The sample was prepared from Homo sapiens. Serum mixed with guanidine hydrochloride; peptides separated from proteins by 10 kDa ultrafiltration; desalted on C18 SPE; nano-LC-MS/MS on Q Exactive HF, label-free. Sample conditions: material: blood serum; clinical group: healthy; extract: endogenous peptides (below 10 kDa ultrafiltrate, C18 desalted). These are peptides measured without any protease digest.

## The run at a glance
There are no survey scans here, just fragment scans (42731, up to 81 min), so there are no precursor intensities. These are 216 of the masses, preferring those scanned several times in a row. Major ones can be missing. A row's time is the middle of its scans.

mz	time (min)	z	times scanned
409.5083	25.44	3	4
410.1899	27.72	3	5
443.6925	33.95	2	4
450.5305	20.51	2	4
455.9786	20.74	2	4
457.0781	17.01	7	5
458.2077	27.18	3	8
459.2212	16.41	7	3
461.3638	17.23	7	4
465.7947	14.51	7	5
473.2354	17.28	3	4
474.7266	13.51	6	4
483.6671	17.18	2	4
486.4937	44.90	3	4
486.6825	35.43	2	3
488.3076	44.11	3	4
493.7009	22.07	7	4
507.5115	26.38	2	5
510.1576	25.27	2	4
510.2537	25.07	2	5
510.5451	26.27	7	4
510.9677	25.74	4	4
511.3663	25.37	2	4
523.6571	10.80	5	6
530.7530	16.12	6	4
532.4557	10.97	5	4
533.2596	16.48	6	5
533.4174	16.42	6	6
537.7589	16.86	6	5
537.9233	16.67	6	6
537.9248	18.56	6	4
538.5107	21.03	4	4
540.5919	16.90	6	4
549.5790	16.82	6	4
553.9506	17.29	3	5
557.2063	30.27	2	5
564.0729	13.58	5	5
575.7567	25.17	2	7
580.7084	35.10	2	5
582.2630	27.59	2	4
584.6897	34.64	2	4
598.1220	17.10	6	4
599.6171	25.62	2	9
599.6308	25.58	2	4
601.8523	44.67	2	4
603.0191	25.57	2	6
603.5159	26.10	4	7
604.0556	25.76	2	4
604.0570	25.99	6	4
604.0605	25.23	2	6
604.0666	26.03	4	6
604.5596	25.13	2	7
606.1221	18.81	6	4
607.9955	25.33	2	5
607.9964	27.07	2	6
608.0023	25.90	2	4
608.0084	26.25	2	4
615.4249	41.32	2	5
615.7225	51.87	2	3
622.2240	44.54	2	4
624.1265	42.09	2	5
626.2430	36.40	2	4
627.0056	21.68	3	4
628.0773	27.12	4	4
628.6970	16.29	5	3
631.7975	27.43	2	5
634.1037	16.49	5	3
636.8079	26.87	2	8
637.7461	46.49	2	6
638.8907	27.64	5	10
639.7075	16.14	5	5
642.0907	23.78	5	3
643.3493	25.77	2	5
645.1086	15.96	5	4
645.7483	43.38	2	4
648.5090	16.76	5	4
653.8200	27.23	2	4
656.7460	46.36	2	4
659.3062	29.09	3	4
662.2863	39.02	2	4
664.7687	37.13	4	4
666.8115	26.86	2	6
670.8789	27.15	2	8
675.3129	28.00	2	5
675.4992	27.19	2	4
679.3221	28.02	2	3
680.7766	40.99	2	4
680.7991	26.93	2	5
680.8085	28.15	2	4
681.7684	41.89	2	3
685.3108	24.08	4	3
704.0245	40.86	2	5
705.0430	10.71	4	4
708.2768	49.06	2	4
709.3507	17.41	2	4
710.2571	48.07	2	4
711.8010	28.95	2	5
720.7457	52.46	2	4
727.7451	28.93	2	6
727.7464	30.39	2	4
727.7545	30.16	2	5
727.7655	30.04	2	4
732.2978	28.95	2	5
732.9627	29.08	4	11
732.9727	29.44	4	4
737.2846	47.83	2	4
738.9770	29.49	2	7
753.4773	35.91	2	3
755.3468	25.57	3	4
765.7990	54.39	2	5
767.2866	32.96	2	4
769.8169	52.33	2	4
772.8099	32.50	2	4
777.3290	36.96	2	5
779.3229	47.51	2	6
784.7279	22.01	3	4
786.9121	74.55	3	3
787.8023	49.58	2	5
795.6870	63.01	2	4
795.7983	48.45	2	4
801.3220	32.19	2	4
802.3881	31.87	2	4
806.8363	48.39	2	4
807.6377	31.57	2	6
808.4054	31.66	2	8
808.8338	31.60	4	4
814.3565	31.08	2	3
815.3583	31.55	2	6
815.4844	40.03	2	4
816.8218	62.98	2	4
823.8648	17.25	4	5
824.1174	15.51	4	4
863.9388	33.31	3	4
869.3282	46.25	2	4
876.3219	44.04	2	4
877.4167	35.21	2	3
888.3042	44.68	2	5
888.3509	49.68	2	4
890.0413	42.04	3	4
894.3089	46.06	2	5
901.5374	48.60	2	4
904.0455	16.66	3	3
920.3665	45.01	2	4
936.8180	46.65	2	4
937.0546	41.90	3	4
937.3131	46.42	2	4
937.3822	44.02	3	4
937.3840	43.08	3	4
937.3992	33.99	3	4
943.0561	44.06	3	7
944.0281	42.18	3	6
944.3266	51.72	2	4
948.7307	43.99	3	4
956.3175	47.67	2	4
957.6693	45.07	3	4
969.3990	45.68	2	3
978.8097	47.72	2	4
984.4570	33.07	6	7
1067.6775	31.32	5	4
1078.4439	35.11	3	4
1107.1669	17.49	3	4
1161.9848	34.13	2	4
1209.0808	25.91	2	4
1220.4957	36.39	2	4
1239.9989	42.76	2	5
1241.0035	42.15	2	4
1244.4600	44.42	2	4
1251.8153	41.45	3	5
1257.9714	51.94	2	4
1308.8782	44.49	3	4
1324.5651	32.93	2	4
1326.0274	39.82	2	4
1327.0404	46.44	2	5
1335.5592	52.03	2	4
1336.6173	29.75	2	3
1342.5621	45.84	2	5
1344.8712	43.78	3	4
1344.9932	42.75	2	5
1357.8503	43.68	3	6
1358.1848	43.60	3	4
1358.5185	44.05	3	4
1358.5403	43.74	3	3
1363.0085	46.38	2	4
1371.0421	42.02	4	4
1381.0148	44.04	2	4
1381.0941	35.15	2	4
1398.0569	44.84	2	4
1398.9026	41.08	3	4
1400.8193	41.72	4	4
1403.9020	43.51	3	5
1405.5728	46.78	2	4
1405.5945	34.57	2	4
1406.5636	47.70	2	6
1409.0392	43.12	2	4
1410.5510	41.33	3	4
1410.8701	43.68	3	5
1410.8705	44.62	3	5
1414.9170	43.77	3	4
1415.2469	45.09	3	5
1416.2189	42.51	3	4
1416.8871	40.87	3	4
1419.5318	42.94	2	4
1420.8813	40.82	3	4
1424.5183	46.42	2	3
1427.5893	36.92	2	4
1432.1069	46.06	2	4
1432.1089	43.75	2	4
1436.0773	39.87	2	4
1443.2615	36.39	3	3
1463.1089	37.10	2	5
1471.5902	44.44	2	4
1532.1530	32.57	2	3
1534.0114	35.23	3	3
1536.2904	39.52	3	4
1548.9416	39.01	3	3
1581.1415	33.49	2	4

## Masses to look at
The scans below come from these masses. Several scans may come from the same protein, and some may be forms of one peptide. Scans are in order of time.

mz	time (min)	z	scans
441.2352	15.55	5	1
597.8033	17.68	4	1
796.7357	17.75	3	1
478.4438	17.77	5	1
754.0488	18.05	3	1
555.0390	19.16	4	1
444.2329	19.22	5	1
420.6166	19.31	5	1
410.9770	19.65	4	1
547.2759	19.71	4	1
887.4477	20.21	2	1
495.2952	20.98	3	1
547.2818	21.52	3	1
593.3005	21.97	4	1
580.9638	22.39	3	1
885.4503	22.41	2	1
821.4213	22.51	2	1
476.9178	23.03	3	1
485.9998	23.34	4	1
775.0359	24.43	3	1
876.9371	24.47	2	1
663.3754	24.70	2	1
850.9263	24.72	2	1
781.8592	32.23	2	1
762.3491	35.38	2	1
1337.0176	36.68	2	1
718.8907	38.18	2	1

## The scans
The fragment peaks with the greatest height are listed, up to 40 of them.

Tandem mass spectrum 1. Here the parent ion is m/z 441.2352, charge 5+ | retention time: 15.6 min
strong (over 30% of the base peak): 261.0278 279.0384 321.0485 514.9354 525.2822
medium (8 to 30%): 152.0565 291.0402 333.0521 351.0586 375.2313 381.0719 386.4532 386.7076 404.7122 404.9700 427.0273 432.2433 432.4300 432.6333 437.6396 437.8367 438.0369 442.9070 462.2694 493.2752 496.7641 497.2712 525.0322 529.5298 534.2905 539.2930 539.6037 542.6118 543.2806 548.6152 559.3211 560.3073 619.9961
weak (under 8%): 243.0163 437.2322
Marked peaks: 375.2313 -> y3, 437.6396 -> precursor-H2O^5+, 437.8367 -> precursor-NH3^5+, 438.0369 -> precursor-NH3^5+ M+1, 462.2694 -> y4, 514.9354 -> b13^3+, 539.6037 -> y14^3+, 548.6152 -> b14^3+, 559.3211 -> y5, 619.9961 -> y16^3+
Candidate sequences: {"SEKLKERPSSREDTPSRLS": 0.85}

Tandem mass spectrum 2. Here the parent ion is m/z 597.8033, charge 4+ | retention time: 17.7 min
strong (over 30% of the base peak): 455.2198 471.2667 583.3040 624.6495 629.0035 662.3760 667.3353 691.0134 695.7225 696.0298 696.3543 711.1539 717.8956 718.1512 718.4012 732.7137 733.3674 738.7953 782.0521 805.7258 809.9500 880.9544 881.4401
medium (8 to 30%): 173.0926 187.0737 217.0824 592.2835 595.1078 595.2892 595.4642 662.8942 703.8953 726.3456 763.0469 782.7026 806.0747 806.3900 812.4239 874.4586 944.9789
Marked peaks: 471.2667 -> y4, 812.4239 -> y14^2+, 880.9544 -> y15^2+, 881.4401 -> y8, 944.9789 -> y16^2+
Candidate sequences: {"SSEPVQHEESIRKPSPEPRAQ": 0.90}

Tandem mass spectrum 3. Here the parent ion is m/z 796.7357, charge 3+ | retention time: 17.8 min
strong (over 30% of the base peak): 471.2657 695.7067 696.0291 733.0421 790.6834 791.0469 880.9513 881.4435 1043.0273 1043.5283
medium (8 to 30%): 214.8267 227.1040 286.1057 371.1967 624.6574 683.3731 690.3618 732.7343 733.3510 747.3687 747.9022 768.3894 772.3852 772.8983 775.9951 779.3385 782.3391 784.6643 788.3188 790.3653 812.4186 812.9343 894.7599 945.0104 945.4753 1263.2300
Same neutral mass as scan 2, in a different charge state and at about the same time. The peaks in common include scan 2's y4, y8, y14^2+ and y15^2+.
Marked peaks: 286.1057 -> b3-H2O, 471.2657 -> y4, 683.3731 -> y12^2+, 747.9022 -> y13^2+, 812.4186 -> y14^2+, 880.9513 -> y15^2+, 881.4435 -> y8
Candidate sequences: {"SSEPVQHEESIRKPSPEPRAQ": 0.90}

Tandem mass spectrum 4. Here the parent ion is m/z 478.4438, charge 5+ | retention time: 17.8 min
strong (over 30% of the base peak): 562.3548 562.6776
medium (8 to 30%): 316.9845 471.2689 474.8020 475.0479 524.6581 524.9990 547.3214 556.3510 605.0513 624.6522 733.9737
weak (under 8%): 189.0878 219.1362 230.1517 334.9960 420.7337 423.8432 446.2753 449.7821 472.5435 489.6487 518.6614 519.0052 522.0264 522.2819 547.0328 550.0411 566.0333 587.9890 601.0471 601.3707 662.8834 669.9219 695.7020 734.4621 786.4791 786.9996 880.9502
Marked peaks: 471.2689 -> y4, 475.0479 -> precursor-NH3^5+, 695.7020 -> y18^3+, 880.9502 -> y15^2+
Candidate sequences: {"SSEPVQHEESIRKPSPEPRAQ": 0.60}

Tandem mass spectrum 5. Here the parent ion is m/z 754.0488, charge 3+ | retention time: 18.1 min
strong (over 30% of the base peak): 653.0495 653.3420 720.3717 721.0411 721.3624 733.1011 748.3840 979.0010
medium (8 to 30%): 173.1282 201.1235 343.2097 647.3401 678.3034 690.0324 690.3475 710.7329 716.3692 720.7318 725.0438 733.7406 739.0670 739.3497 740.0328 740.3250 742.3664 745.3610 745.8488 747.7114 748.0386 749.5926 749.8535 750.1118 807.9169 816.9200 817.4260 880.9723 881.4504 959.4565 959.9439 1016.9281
Compared with scan 2, this peptide measures about 128.06 Da lighter. Moved by the same mass, divided by the ion's charge: scan 2's y4 to 343.2097 (y3 here), y14^2+ to 748.3840 (y13^2+ here), y15^2+ to 816.9200 (y14^2+ here).
Marked peaks: 343.2097 -> y3, 745.3610 -> b13-H2O^2+, 745.8488 -> b13-NH3^2+, 748.0386 -> precursor-H2O^3+, 748.3840 -> y13^2+, 807.9169 -> y14-H2O^2+, 816.9200 -> y14^2+, 817.4260 -> y14^2+ M+1, 880.9723 -> y15^2+, 959.4565 -> b17^2+, 979.0010 -> y17^2+
Candidate sequences: {"SSEPVQHEESIRKPSPEPRA": 0.90}

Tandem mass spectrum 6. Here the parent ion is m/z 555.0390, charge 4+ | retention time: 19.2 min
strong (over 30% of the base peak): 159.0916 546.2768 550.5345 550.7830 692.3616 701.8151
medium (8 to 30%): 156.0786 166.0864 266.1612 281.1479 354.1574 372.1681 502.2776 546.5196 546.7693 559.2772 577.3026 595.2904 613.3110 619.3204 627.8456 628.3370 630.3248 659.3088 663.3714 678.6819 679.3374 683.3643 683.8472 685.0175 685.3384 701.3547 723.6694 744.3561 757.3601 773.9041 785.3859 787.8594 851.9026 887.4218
Marked peaks: 159.0916 -> imm W, 166.0864 -> y1, 266.1612 -> internal HK, 502.2776 -> y4, 550.5345 -> precursor-H2O^4+, 550.7830 -> precursor-NH3^4+, 559.2772 -> y9^2+, 613.3110 -> y5-NH3, 627.8456 -> b11-H2O^2+, 628.3370 -> b11-NH3^2+, 630.3248 -> y5, 692.3616 -> b12-H2O^2+, 701.3547 -> b12^2+, 785.3859 -> b13-H2O^2+
Candidate sequences: {"EAKKKKEEEATEWQHKAF": 0.90}

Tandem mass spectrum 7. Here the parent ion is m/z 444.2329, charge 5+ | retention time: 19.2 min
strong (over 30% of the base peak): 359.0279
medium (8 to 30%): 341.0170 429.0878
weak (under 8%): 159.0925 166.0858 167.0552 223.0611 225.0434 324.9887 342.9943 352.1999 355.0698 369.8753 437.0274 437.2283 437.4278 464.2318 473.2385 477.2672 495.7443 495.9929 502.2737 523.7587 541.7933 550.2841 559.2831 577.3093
The same neutral mass as scan 6, in a different charge state and at about the same time. Recurring here: scan 6's y1, y4 and y9^2+.
Marked peaks: 159.0925 -> imm W, 166.0858 -> y1, 464.2318 -> y7-H2O^2+, 473.2385 -> y7^2+, 477.2672 -> b8-H2O^2+, 502.2737 -> y4, 523.7587 -> y8^2+, 541.7933 -> b9-H2O^2+, 559.2831 -> y9^2+, 577.3093 -> b10-H2O^2+
Candidate sequences: {"EAKKKKEEEATEWQHKAF": 0.90}

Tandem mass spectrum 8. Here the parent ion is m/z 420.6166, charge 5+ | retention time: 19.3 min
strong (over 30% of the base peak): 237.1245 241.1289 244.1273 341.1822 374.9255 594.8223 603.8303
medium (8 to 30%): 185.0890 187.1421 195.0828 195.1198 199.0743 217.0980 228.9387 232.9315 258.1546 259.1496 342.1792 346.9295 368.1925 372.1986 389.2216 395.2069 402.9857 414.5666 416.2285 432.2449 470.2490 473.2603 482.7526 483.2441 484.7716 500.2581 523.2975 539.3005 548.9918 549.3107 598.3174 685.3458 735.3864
Marked peaks: 241.1289 -> b2-NH3, 244.1273 -> y2, 258.1546 -> b2, 341.1822 -> y3, 368.1925 -> y6^2+, 372.1986 -> b3, 432.2449 -> y7^2+, 500.2581 -> b4, 523.2975 -> internal KHEK, 539.3005 -> y9^2+, 594.8223 -> y10-H2O^2+, 598.3174 -> y5, 603.8303 -> y10^2+, 685.3458 -> y11^2+, 735.3864 -> y6
Candidate sequences: {"TRNQETYETLKHEKPPQ": 0.99}

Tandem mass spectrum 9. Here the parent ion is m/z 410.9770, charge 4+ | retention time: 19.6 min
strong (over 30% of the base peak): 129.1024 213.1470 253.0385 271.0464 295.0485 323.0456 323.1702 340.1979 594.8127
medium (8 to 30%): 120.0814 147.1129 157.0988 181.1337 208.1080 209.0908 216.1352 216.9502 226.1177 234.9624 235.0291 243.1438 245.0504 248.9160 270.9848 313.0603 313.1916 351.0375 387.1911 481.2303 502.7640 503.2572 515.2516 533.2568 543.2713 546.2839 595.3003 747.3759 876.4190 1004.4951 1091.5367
Marked peaks: 129.1024 -> y1-H2O, 147.1129 -> y1, 226.1177 -> b2-NH3, 243.1438 -> b2, 323.1702 -> b3-NH3, 340.1979 -> b3, 387.1911 -> y3-NH3, 502.7640 -> y8^2+, 515.2516 -> y4-H2O, 533.2568 -> y4, 546.2839 -> y9^2+, 594.8127 -> y10^2+, 747.3759 -> y6, 876.4190 -> y7, 1091.5367 -> y9
Candidate sequences: {"KNPLPSKETIEQEK": 0.99}

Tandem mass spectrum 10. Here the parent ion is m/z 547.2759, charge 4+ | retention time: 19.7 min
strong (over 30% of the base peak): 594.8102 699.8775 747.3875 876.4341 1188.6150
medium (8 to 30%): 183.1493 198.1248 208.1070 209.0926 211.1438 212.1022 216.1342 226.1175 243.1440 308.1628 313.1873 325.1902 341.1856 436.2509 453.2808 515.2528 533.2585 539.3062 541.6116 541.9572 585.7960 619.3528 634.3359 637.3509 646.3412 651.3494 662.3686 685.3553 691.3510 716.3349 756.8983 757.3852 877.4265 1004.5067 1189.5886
Compared with scan 8, this peptide measures about 87.03 Da heavier. Recurring here: that scan's y3, y9^2+ and y11^2+.
Marked peaks: 226.1175 -> y2-H2O, 341.1856 -> y3, 539.3062 -> y9^2+, 685.3553 -> y11^2+, 716.3349 -> b6, 1188.6150 -> y10-H2O
Candidate sequences: {"STRNQETYETLKHEKPPQ": 0.60}

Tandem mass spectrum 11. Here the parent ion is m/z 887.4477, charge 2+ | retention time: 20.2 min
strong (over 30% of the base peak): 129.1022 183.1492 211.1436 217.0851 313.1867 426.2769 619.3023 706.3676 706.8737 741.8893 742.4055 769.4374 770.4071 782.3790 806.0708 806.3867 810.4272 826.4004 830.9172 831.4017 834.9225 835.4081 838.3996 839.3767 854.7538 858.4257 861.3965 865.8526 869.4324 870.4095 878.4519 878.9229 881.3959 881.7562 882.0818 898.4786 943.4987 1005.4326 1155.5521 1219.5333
Marked peaks: 183.1492 -> a2, 211.1436 -> b2, 217.0851 -> y2-H2O, 313.1867 -> internal PSK, 426.2769 -> b4, 619.3023 -> y6, 706.3676 -> b12^2+, 706.8737 -> b12^2+ M+1, 741.8893 -> b13^2+, 769.4374 -> b7, 770.4071 -> b14^2+, 782.3790 -> y14^2+, 826.4004 -> b15-NH3^2+, 830.9172 -> y15^2+, 834.9225 -> b15^2+, 878.4519 -> precursor-H2O^2+, 878.9229 -> precursor-NH3^2+, 898.4786 -> b8, 1005.4326 -> y9
Candidate sequences: {"LPSKETIEQEKQAGES": 0.99}

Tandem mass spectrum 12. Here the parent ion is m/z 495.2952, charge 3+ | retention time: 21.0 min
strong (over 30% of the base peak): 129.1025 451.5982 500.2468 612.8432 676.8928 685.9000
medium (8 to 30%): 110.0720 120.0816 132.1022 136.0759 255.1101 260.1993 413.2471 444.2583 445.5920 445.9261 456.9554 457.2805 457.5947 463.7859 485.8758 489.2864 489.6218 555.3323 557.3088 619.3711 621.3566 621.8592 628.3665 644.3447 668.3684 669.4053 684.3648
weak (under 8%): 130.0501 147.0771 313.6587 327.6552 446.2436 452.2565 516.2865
Marked peaks: 132.1022 -> y1, 255.1101 -> b2-NH3, 260.1993 -> y2, 456.9554 -> y12^3+, 489.2864 -> precursor-H2O^3+, 489.6218 -> precursor-NH3^3+, 500.2468 -> b4, 612.8432 -> b11^2+, 676.8928 -> b12^2+, 684.3648 -> b6
Candidate sequences: {"DRIDIANARAKKL": 0.90}

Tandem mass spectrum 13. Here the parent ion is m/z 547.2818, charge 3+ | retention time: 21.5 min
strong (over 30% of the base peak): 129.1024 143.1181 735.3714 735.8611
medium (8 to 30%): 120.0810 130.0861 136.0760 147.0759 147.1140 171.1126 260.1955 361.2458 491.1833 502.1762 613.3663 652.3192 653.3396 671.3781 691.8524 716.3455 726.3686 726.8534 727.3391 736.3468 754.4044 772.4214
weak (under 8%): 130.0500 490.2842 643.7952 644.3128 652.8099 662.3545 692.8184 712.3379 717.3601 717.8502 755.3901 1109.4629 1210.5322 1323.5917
Marked peaks: 129.1024 -> y1-H2O, 130.0861 -> y1-NH3, 136.0760 -> imm Y, 143.1181 -> a2, 147.1140 -> y1, 171.1126 -> b2, 260.1955 -> y2, 361.2458 -> y3, 490.2842 -> y4, 653.3396 -> y5, 691.8524 -> y11^2+, 726.3686 -> y12-H2O^2+, 726.8534 -> y12-NH3^2+, 735.3714 -> y12^2+, 754.4044 -> y6
Candidate sequences: {"GLSTRNQETYETLK": 0.99}

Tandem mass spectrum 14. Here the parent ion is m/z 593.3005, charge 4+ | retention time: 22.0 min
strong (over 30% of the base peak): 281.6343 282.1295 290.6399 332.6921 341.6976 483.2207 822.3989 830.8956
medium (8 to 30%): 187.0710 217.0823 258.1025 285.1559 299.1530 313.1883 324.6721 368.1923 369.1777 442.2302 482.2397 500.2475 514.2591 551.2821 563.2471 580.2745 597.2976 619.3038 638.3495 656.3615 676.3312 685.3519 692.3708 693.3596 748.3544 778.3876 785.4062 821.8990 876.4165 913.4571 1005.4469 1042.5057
Marked peaks: 187.0710 -> internal GE, 217.0823 -> y2-H2O, 290.6399 -> b5-NH3^2+, 299.1530 -> b5^2+, 313.1883 -> internal PSK, 368.1923 -> b3-H2O, 369.1777 -> b3-NH3, 442.2302 -> internal PSKE, 482.2397 -> b4-H2O, 483.2207 -> b4-NH3, 500.2475 -> b4, 514.2591 -> internal QEKQ, 580.2745 -> b5-NH3, 597.2976 -> b5, 619.3038 -> y6, 656.3615 -> internal PSKETI, 692.3708 -> b6-H2O, 693.3596 -> b6-NH3, 748.3544 -> y7, 821.8990 -> y15-H2O^2+, 822.3989 -> y15-NH3^2+, 830.8956 -> y15^2+, 876.4165 -> y8, 1005.4469 -> y9
Candidate sequences: {"QEKNPLPSKETIEQEKQAGES": 0.90}

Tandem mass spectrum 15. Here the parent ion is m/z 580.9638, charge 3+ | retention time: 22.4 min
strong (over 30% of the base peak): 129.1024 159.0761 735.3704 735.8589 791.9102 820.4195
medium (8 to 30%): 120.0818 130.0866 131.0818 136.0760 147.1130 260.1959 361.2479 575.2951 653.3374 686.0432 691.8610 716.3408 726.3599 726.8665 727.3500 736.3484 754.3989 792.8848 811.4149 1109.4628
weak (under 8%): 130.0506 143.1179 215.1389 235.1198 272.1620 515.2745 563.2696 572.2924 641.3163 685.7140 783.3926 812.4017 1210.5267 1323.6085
Compared with scan 13, the neutral mass is about 101.05 Da heavier. The peaks in common include that scan's y1, y2, y3, y5, y6, y11^2+ and y12^2+. Shifted by that mass: scan 13's b2 to 272.1620 (b3 here).
Marked peaks: 129.1024 -> y1-H2O, 130.0866 -> y1-NH3, 131.0818 -> a2, 136.0760 -> imm Y, 147.1130 -> y1, 159.0761 -> b2, 215.1389 -> internal TL, 260.1959 -> y2, 272.1620 -> b3, 361.2479 -> y3, 563.2696 -> y9^2+, 575.2951 -> precursor-NH3^3+, 641.3163 -> y10^2+, 653.3374 -> y5, 691.8610 -> y11^2+, 726.3599 -> y12-H2O^2+, 726.8665 -> y12-H2O^2+ M+1, 735.3704 -> y12^2+, 754.3989 -> y6, 783.3926 -> y13-NH3^2+, 791.9102 -> y13^2+, 811.4149 -> y14-H2O^2+, 820.4195 -> y14^2+
Candidate sequences: {"TGLSTRNQETYETLK": 0.99}

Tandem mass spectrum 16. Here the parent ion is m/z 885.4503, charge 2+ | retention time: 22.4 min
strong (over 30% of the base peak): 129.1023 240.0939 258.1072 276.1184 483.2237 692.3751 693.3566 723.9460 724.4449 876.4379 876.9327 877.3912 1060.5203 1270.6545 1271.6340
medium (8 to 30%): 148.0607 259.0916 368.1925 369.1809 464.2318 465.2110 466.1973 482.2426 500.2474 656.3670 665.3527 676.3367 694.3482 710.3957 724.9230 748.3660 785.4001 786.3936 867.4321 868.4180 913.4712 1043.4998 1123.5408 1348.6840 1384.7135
Marked peaks: 148.0607 -> y1, 240.0939 -> b2-H2O, 258.1072 -> b2, 259.0916 -> y2-NH3, 276.1184 -> y2, 368.1925 -> b3-H2O, 369.1809 -> b3-NH3, 482.2426 -> y8^2+, 483.2237 -> b4-NH3, 500.2474 -> b4, 656.3670 -> internal PSKETI, 692.3751 -> b6-H2O, 693.3566 -> b6-NH3, 710.3957 -> b6, 876.4379 -> y7, 876.9327 -> precursor-NH3^2+, 1043.4998 -> y9-NH3, 1060.5203 -> y9, 1270.6545 -> y11, 1348.6840 -> b12-NH3, 1384.7135 -> y12
Candidate sequences: {"QEKNPLPSKETIEQE": 0.99}

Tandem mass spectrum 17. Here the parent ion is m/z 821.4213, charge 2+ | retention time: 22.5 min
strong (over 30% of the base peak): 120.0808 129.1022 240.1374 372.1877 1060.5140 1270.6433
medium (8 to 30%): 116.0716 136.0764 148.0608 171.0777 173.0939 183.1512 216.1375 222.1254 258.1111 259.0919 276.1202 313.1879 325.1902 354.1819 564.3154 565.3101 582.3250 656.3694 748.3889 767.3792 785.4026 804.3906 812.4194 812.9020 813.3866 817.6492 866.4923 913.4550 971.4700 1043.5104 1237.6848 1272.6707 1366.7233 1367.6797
Against scan 16, this peptide measures about 128.06 Da lighter. The peaks in common include scan 16's y1, y2, y9 and y11. Moved by the same mass: scan 16's b4 to 372.1877 (b3 here), b6 to 582.3250 (b5 here).
Marked peaks: 148.0608 -> y1, 240.1374 -> b2-H2O, 258.1111 -> y2-H2O, 259.0919 -> y2-NH3, 276.1202 -> y2, 313.1879 -> internal PSK, 325.1902 -> internal NPL, 354.1819 -> b3-H2O, 372.1877 -> b3, 564.3154 -> b5-H2O, 582.3250 -> b5, 812.4194 -> precursor-H2O^2+, 812.9020 -> precursor-NH3^2+, 1060.5140 -> y9, 1237.6848 -> b11, 1270.6433 -> y11, 1366.7233 -> b12, 1367.6797 -> y12-NH3
Candidate sequences: {"EKNPLPSKETIEQE": 0.90}

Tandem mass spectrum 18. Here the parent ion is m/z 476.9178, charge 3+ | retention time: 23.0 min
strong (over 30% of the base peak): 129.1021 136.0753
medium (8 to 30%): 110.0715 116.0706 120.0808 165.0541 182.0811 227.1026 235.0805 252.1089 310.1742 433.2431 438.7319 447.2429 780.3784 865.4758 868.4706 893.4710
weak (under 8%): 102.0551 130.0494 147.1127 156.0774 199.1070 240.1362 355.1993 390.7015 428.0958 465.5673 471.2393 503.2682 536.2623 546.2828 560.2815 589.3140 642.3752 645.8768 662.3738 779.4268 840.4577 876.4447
Marked peaks: 102.0551 -> imm E, 110.0715 -> imm H, 120.0808 -> imm F, 136.0753 -> imm Y, 182.0811 -> y1, 199.1070 -> internal PE-CO, 227.1026 -> internal PE, 235.0805 -> b2-NH3, 252.1089 -> b2, 310.1742 -> y2, 390.7015 -> b7^2+, 438.7319 -> b8-NH3^2+, 447.2429 -> b8^2+, 471.2393 -> precursor-NH3^3+, 536.2623 -> y4, 560.2815 -> b10^2+, 589.3140 -> y10^2+, 780.3784 -> b7, 865.4758 -> a8, 876.4447 -> b8-NH3, 893.4710 -> b8
Candidate sequences: {"NHFRPAGLPEKY": 0.90}

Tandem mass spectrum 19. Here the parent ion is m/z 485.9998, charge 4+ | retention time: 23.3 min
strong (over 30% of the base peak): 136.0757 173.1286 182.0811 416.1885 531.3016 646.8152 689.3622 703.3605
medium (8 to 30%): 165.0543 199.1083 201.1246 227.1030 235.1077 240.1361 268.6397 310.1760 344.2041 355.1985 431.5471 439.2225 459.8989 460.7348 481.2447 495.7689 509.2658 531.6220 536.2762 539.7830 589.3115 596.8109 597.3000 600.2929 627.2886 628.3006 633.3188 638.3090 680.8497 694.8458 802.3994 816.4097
Against scan 18, the neutral mass is about 512.24 Da heavier. The peaks in common include that scan's y1 and y2. Shifted by that mass, divided by the ion's charge: that scan's b7^2+ to 646.8152 (b12^2+ here), b8^2+ to 703.3605 (b13^2+ here), b10^2+ to 816.4097 (b15^2+ here).
Marked peaks: 136.0757 -> imm Y, 182.0811 -> y1, 199.1083 -> internal PE-CO, 227.1030 -> internal PE, 268.6397 -> y4^2+, 310.1760 -> y2, 355.1985 -> internal PEK, 416.1885 -> b4, 431.5471 -> b12^3+, 439.2225 -> y3, 509.2658 -> y13^3+, 536.2762 -> y4, 627.2886 -> b6, 638.3090 -> b12-NH3^2+, 646.8152 -> b12^2+, 689.3622 -> y6-NH3, 694.8458 -> b13-NH3^2+, 703.3605 -> b13^2+, 816.4097 -> b15^2+
Candidate sequences: {"SGRDPNHFRPAGLPEKY": 0.99}

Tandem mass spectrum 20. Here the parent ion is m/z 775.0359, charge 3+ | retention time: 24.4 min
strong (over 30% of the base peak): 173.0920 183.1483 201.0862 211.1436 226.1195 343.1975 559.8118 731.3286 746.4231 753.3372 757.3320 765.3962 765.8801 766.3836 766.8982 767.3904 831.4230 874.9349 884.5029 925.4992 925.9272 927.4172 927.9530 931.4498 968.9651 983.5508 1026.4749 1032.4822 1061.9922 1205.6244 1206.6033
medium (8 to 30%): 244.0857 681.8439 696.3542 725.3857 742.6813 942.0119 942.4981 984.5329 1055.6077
Marked peaks: 173.0920 -> a2, 201.0862 -> b2, 559.8118 -> y11^2+, 681.8439 -> y13^2+, 766.8982 -> y15^2+, 831.4230 -> y16^2+, 874.9349 -> y17^2+, 968.9651 -> y19^2+, 1026.4749 -> y20^2+, 1061.9922 -> y21^2+
Candidate sequences: {"AEADSTSEGLEDAVHSRGARPPA": 0.90}

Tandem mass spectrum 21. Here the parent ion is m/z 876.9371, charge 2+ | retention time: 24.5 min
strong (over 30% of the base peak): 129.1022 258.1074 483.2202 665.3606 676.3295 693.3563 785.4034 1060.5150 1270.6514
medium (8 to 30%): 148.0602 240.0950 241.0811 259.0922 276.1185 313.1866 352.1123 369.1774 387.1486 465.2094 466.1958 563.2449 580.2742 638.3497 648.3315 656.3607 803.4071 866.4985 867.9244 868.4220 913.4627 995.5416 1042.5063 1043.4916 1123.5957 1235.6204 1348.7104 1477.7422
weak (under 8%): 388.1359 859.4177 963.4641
Against scan 16, this peptide measures about 17.03 Da lighter. Shared peaks include scan 16's y1, y2, y9 and y11. Moved by the same mass: scan 16's b2 to 241.0811, b4 to 483.2202, b6 to 693.3563.
Marked peaks: 148.0602 -> y1, 241.0811 -> b2, 258.1074 -> y2-H2O, 259.0922 -> y2-NH3, 276.1185 -> y2, 313.1866 -> internal PSK, 369.1774 -> b3, 387.1486 -> y3-H2O, 388.1359 -> y3-NH3, 465.2094 -> b4-H2O, 466.1958 -> b4-NH3, 483.2202 -> b4, 563.2449 -> b5-NH3, 580.2742 -> b5, 656.3607 -> internal PSKETI, 665.3606 -> a6, 676.3295 -> b6-NH3, 693.3563 -> b6, 803.4071 -> b14^2+, 867.9244 -> precursor-H2O^2+, 868.4220 -> precursor-NH3^2+, 963.4641 -> y8, 1042.5063 -> y9-H2O, 1043.4916 -> y9-NH3, 1060.5150 -> y9, 1235.6204 -> b11, 1270.6514 -> y11, 1348.7104 -> b12, 1477.7422 -> b13
Candidate sequences: {"[-17.0265]-QEKNPLPSKETIEQE": 0.99}

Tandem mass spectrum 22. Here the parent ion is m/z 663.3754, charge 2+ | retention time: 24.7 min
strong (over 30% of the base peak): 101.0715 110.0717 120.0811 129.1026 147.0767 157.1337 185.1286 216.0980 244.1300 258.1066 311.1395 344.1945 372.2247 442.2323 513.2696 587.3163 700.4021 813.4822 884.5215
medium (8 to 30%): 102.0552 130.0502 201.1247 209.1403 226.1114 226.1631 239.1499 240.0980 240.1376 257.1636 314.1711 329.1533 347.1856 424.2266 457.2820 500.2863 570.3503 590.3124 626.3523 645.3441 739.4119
Marked peaks: 101.0715 -> imm Q, 102.0552 -> imm E, 130.0502 -> y1-NH3, 147.0767 -> y1, 157.1337 -> a2, 185.1286 -> b2, 201.1247 -> internal IS, 216.0980 -> internal SQ, 240.0980 -> internal EQ-H2O, 244.1300 -> y2, 257.1636 -> internal QK, 258.1066 -> internal EQ, 314.1711 -> b3, 344.1945 -> internal SQK, 372.2247 -> y3, 442.2323 -> b4, 500.2863 -> y4, 513.2696 -> b5, 587.3163 -> y5, 626.3523 -> b6, 700.4021 -> y6, 813.4822 -> y7, 884.5215 -> y8
Candidate sequences: {"ALEQAIISQKPQ": 0.99}

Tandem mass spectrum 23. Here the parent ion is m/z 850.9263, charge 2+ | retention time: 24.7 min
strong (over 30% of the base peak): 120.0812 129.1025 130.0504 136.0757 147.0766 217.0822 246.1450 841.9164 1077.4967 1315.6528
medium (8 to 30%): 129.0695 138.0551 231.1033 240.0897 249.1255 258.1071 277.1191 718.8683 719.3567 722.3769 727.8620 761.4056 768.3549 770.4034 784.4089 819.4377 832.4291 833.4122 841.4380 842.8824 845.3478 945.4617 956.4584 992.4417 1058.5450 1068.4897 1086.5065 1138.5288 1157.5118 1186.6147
Marked peaks: 258.1071 -> b2, 718.8683 -> b12-H2O^2+, 719.3567 -> b12-NH3^2+, 722.3769 -> y12^2+, 727.8620 -> b12^2+, 784.4089 -> b13^2+, 841.9164 -> precursor-H2O^2+, 945.4617 -> y8, 1058.5450 -> y9, 1186.6147 -> y10, 1315.6528 -> y11
Candidate sequences: {"EQKEQLNRIEEGLD": 0.99}

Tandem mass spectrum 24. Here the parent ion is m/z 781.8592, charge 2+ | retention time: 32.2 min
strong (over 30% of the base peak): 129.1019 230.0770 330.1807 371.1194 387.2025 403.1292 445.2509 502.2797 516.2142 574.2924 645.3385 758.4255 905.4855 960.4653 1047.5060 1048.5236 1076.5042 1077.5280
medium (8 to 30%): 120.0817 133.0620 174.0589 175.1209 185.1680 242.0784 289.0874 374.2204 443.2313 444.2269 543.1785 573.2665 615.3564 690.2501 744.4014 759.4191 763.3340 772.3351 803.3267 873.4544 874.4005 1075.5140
Marked peaks: 174.0589 -> b1, 289.0874 -> b2, 374.2204 -> y3, 403.1292 -> b3, 502.2797 -> y4, 516.2142 -> b4, 615.3564 -> y5, 744.4014 -> y6, 873.4544 -> y7, 960.4653 -> y8, 1047.5060 -> y9
Candidate sequences: {"[+42.0106]-MDNLSSEEIQQRA": 0.99}

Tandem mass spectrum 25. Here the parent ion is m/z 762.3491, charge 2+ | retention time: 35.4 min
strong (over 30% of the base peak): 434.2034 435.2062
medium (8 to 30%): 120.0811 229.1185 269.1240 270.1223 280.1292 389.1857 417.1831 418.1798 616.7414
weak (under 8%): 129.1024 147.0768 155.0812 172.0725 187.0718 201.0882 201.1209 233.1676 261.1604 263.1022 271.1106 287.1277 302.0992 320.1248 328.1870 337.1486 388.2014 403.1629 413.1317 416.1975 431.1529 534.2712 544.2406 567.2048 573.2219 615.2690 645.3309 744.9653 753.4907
Marked peaks: no ion series assigned
Candidate sequences: none found

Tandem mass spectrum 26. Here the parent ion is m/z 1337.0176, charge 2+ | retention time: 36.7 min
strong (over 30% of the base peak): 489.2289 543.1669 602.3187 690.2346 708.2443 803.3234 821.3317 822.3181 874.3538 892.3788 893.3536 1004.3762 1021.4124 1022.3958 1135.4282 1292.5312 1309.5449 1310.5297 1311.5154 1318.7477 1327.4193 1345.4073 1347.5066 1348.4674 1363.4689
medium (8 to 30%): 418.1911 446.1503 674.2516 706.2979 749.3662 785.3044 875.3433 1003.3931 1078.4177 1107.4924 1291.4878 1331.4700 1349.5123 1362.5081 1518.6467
Marked peaks: no ion series assigned
Candidate sequences: unidentified

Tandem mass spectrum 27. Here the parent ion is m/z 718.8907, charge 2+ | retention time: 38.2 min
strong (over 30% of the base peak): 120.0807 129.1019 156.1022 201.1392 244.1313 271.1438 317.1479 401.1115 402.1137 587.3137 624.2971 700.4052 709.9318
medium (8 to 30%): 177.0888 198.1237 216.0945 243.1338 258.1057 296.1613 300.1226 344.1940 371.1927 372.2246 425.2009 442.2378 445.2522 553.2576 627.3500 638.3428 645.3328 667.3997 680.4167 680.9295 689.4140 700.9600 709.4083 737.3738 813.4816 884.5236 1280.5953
Relative to scan 22, the neutral mass is about 111.03 Da heavier. The peaks in common include that scan's y2, y3, y5, y6, y7 and y8. Shifted by that mass: that scan's b2 to 296.1613 (b3 here), b3 to 425.2009 (b4 here), b4 to 553.2576 (b5 here), b5 to 624.2971 (b6 here), b6 to 737.3738 (b7 here).
Marked peaks: 244.1313 -> y2, 296.1613 -> b3, 344.1940 -> internal SQK, 371.1927 -> internal LEQ, 372.2246 -> y3, 425.2009 -> b4, 553.2576 -> b5, 587.3137 -> y5, 624.2971 -> b6, 700.4052 -> y6, 737.3738 -> b7, 813.4816 -> y7, 884.5236 -> y8
Candidate sequences: {"[-17.0265]-QALEQAIISQKPQ": 0.99}

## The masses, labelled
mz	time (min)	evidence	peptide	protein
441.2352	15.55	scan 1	SEKLKERPSSREDTPSRLS	TJP2
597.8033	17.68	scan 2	SSEPVQHEESIRKPSPEPRAQ	TJP2
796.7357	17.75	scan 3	SSEPVQHEESIRKPSPEPRAQ	TJP2
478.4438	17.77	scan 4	SSEPVQHEESIRKPSPEPRAQ (uncertain)	TJP2, if the peptide is right
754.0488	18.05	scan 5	SSEPVQHEESIRKPSPEPRA	TJP2
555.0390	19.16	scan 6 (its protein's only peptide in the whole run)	EAKKKKEEEATEWQHKAF	RDX (rests on one peptide)
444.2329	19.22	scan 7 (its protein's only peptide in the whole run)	EAKKKKEEEATEWQHKAF	RDX (rests on one peptide)
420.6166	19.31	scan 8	TRNQETYETLKHEKPPQ	FCER1G
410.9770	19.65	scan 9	KNPLPSKETIEQEK	TMSB4X
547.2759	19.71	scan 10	STRNQETYETLKHEKPPQ (uncertain)	FCER1G, if the peptide is right
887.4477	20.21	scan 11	LPSKETIEQEKQAGES	TMSB4X
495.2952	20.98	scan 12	DRIDIANARAKKL	SNAP23
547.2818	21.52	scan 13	GLSTRNQETYETLK	FCER1G
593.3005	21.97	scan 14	QEKNPLPSKETIEQEKQAGES	TMSB4X
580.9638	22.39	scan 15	TGLSTRNQETYETLK	FCER1G
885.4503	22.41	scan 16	QEKNPLPSKETIEQE	TMSB4X
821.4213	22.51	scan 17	EKNPLPSKETIEQE	TMSB4X
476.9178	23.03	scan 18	NHFRPAGLPEKY	SAA2 (or a close relative)
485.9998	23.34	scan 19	SGRDPNHFRPAGLPEKY	SAA2
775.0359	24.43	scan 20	AEADSTSEGLEDAVHSRGARPPA	INF2
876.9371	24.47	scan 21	[-17.0265]-QEKNPLPSKETIEQE	TMSB4X
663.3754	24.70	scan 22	ALEQAIISQKPQ	SYK
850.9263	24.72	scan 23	EQKEQLNRIEEGLD	SNAP23
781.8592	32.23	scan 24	[+42.0106]-MDNLSSEEIQQRA	SNAP23
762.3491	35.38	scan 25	not assigned	-
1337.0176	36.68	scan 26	not assigned	-
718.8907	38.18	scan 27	[-17.0265]-QALEQAIISQKPQ	SYK

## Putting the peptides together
- Scans 1, 2, 3 and 5: 3 peptides of Tight junction protein 2 (TJP2, Q9UDY2). These scans cover residues 432-450 and 952-972 of its 1190 residues. Scan 4 may belong here too.
- Scans 8, 13 and 15: 3 peptides of High affinity immunoglobulin epsilon receptor subunit gamma (FCER1G, P30273). These scans cover residues 66-86 of its 86 residues. Scan 10 may belong here too.
- Scans 9, 11, 14, 16, 17 and 21: 5 peptides of Thymosin beta-4 (TMSB4X, P62328). These scans cover residues 24-44 of its 44 residues.
- Scans 12, 23 and 24: 3 peptides of Synaptosomal-associated protein 23 (SNAP23, O00161). These scans cover residues 1-13, 47-60 and 196-208 of its 211 residues.
- Scans 18 and 19: 2 peptides of Serum amyloid A-2 protein (SAA2, P0DJI9). These scans cover residues 106-122 of its 122 residues. 1 of the peptides could also come from a close relative.
- Scans 22 and 27: 2 peptides of Tyrosine-protein kinase SYK (SYK, P43405). These scans cover residues 141-153 of its 635 residues.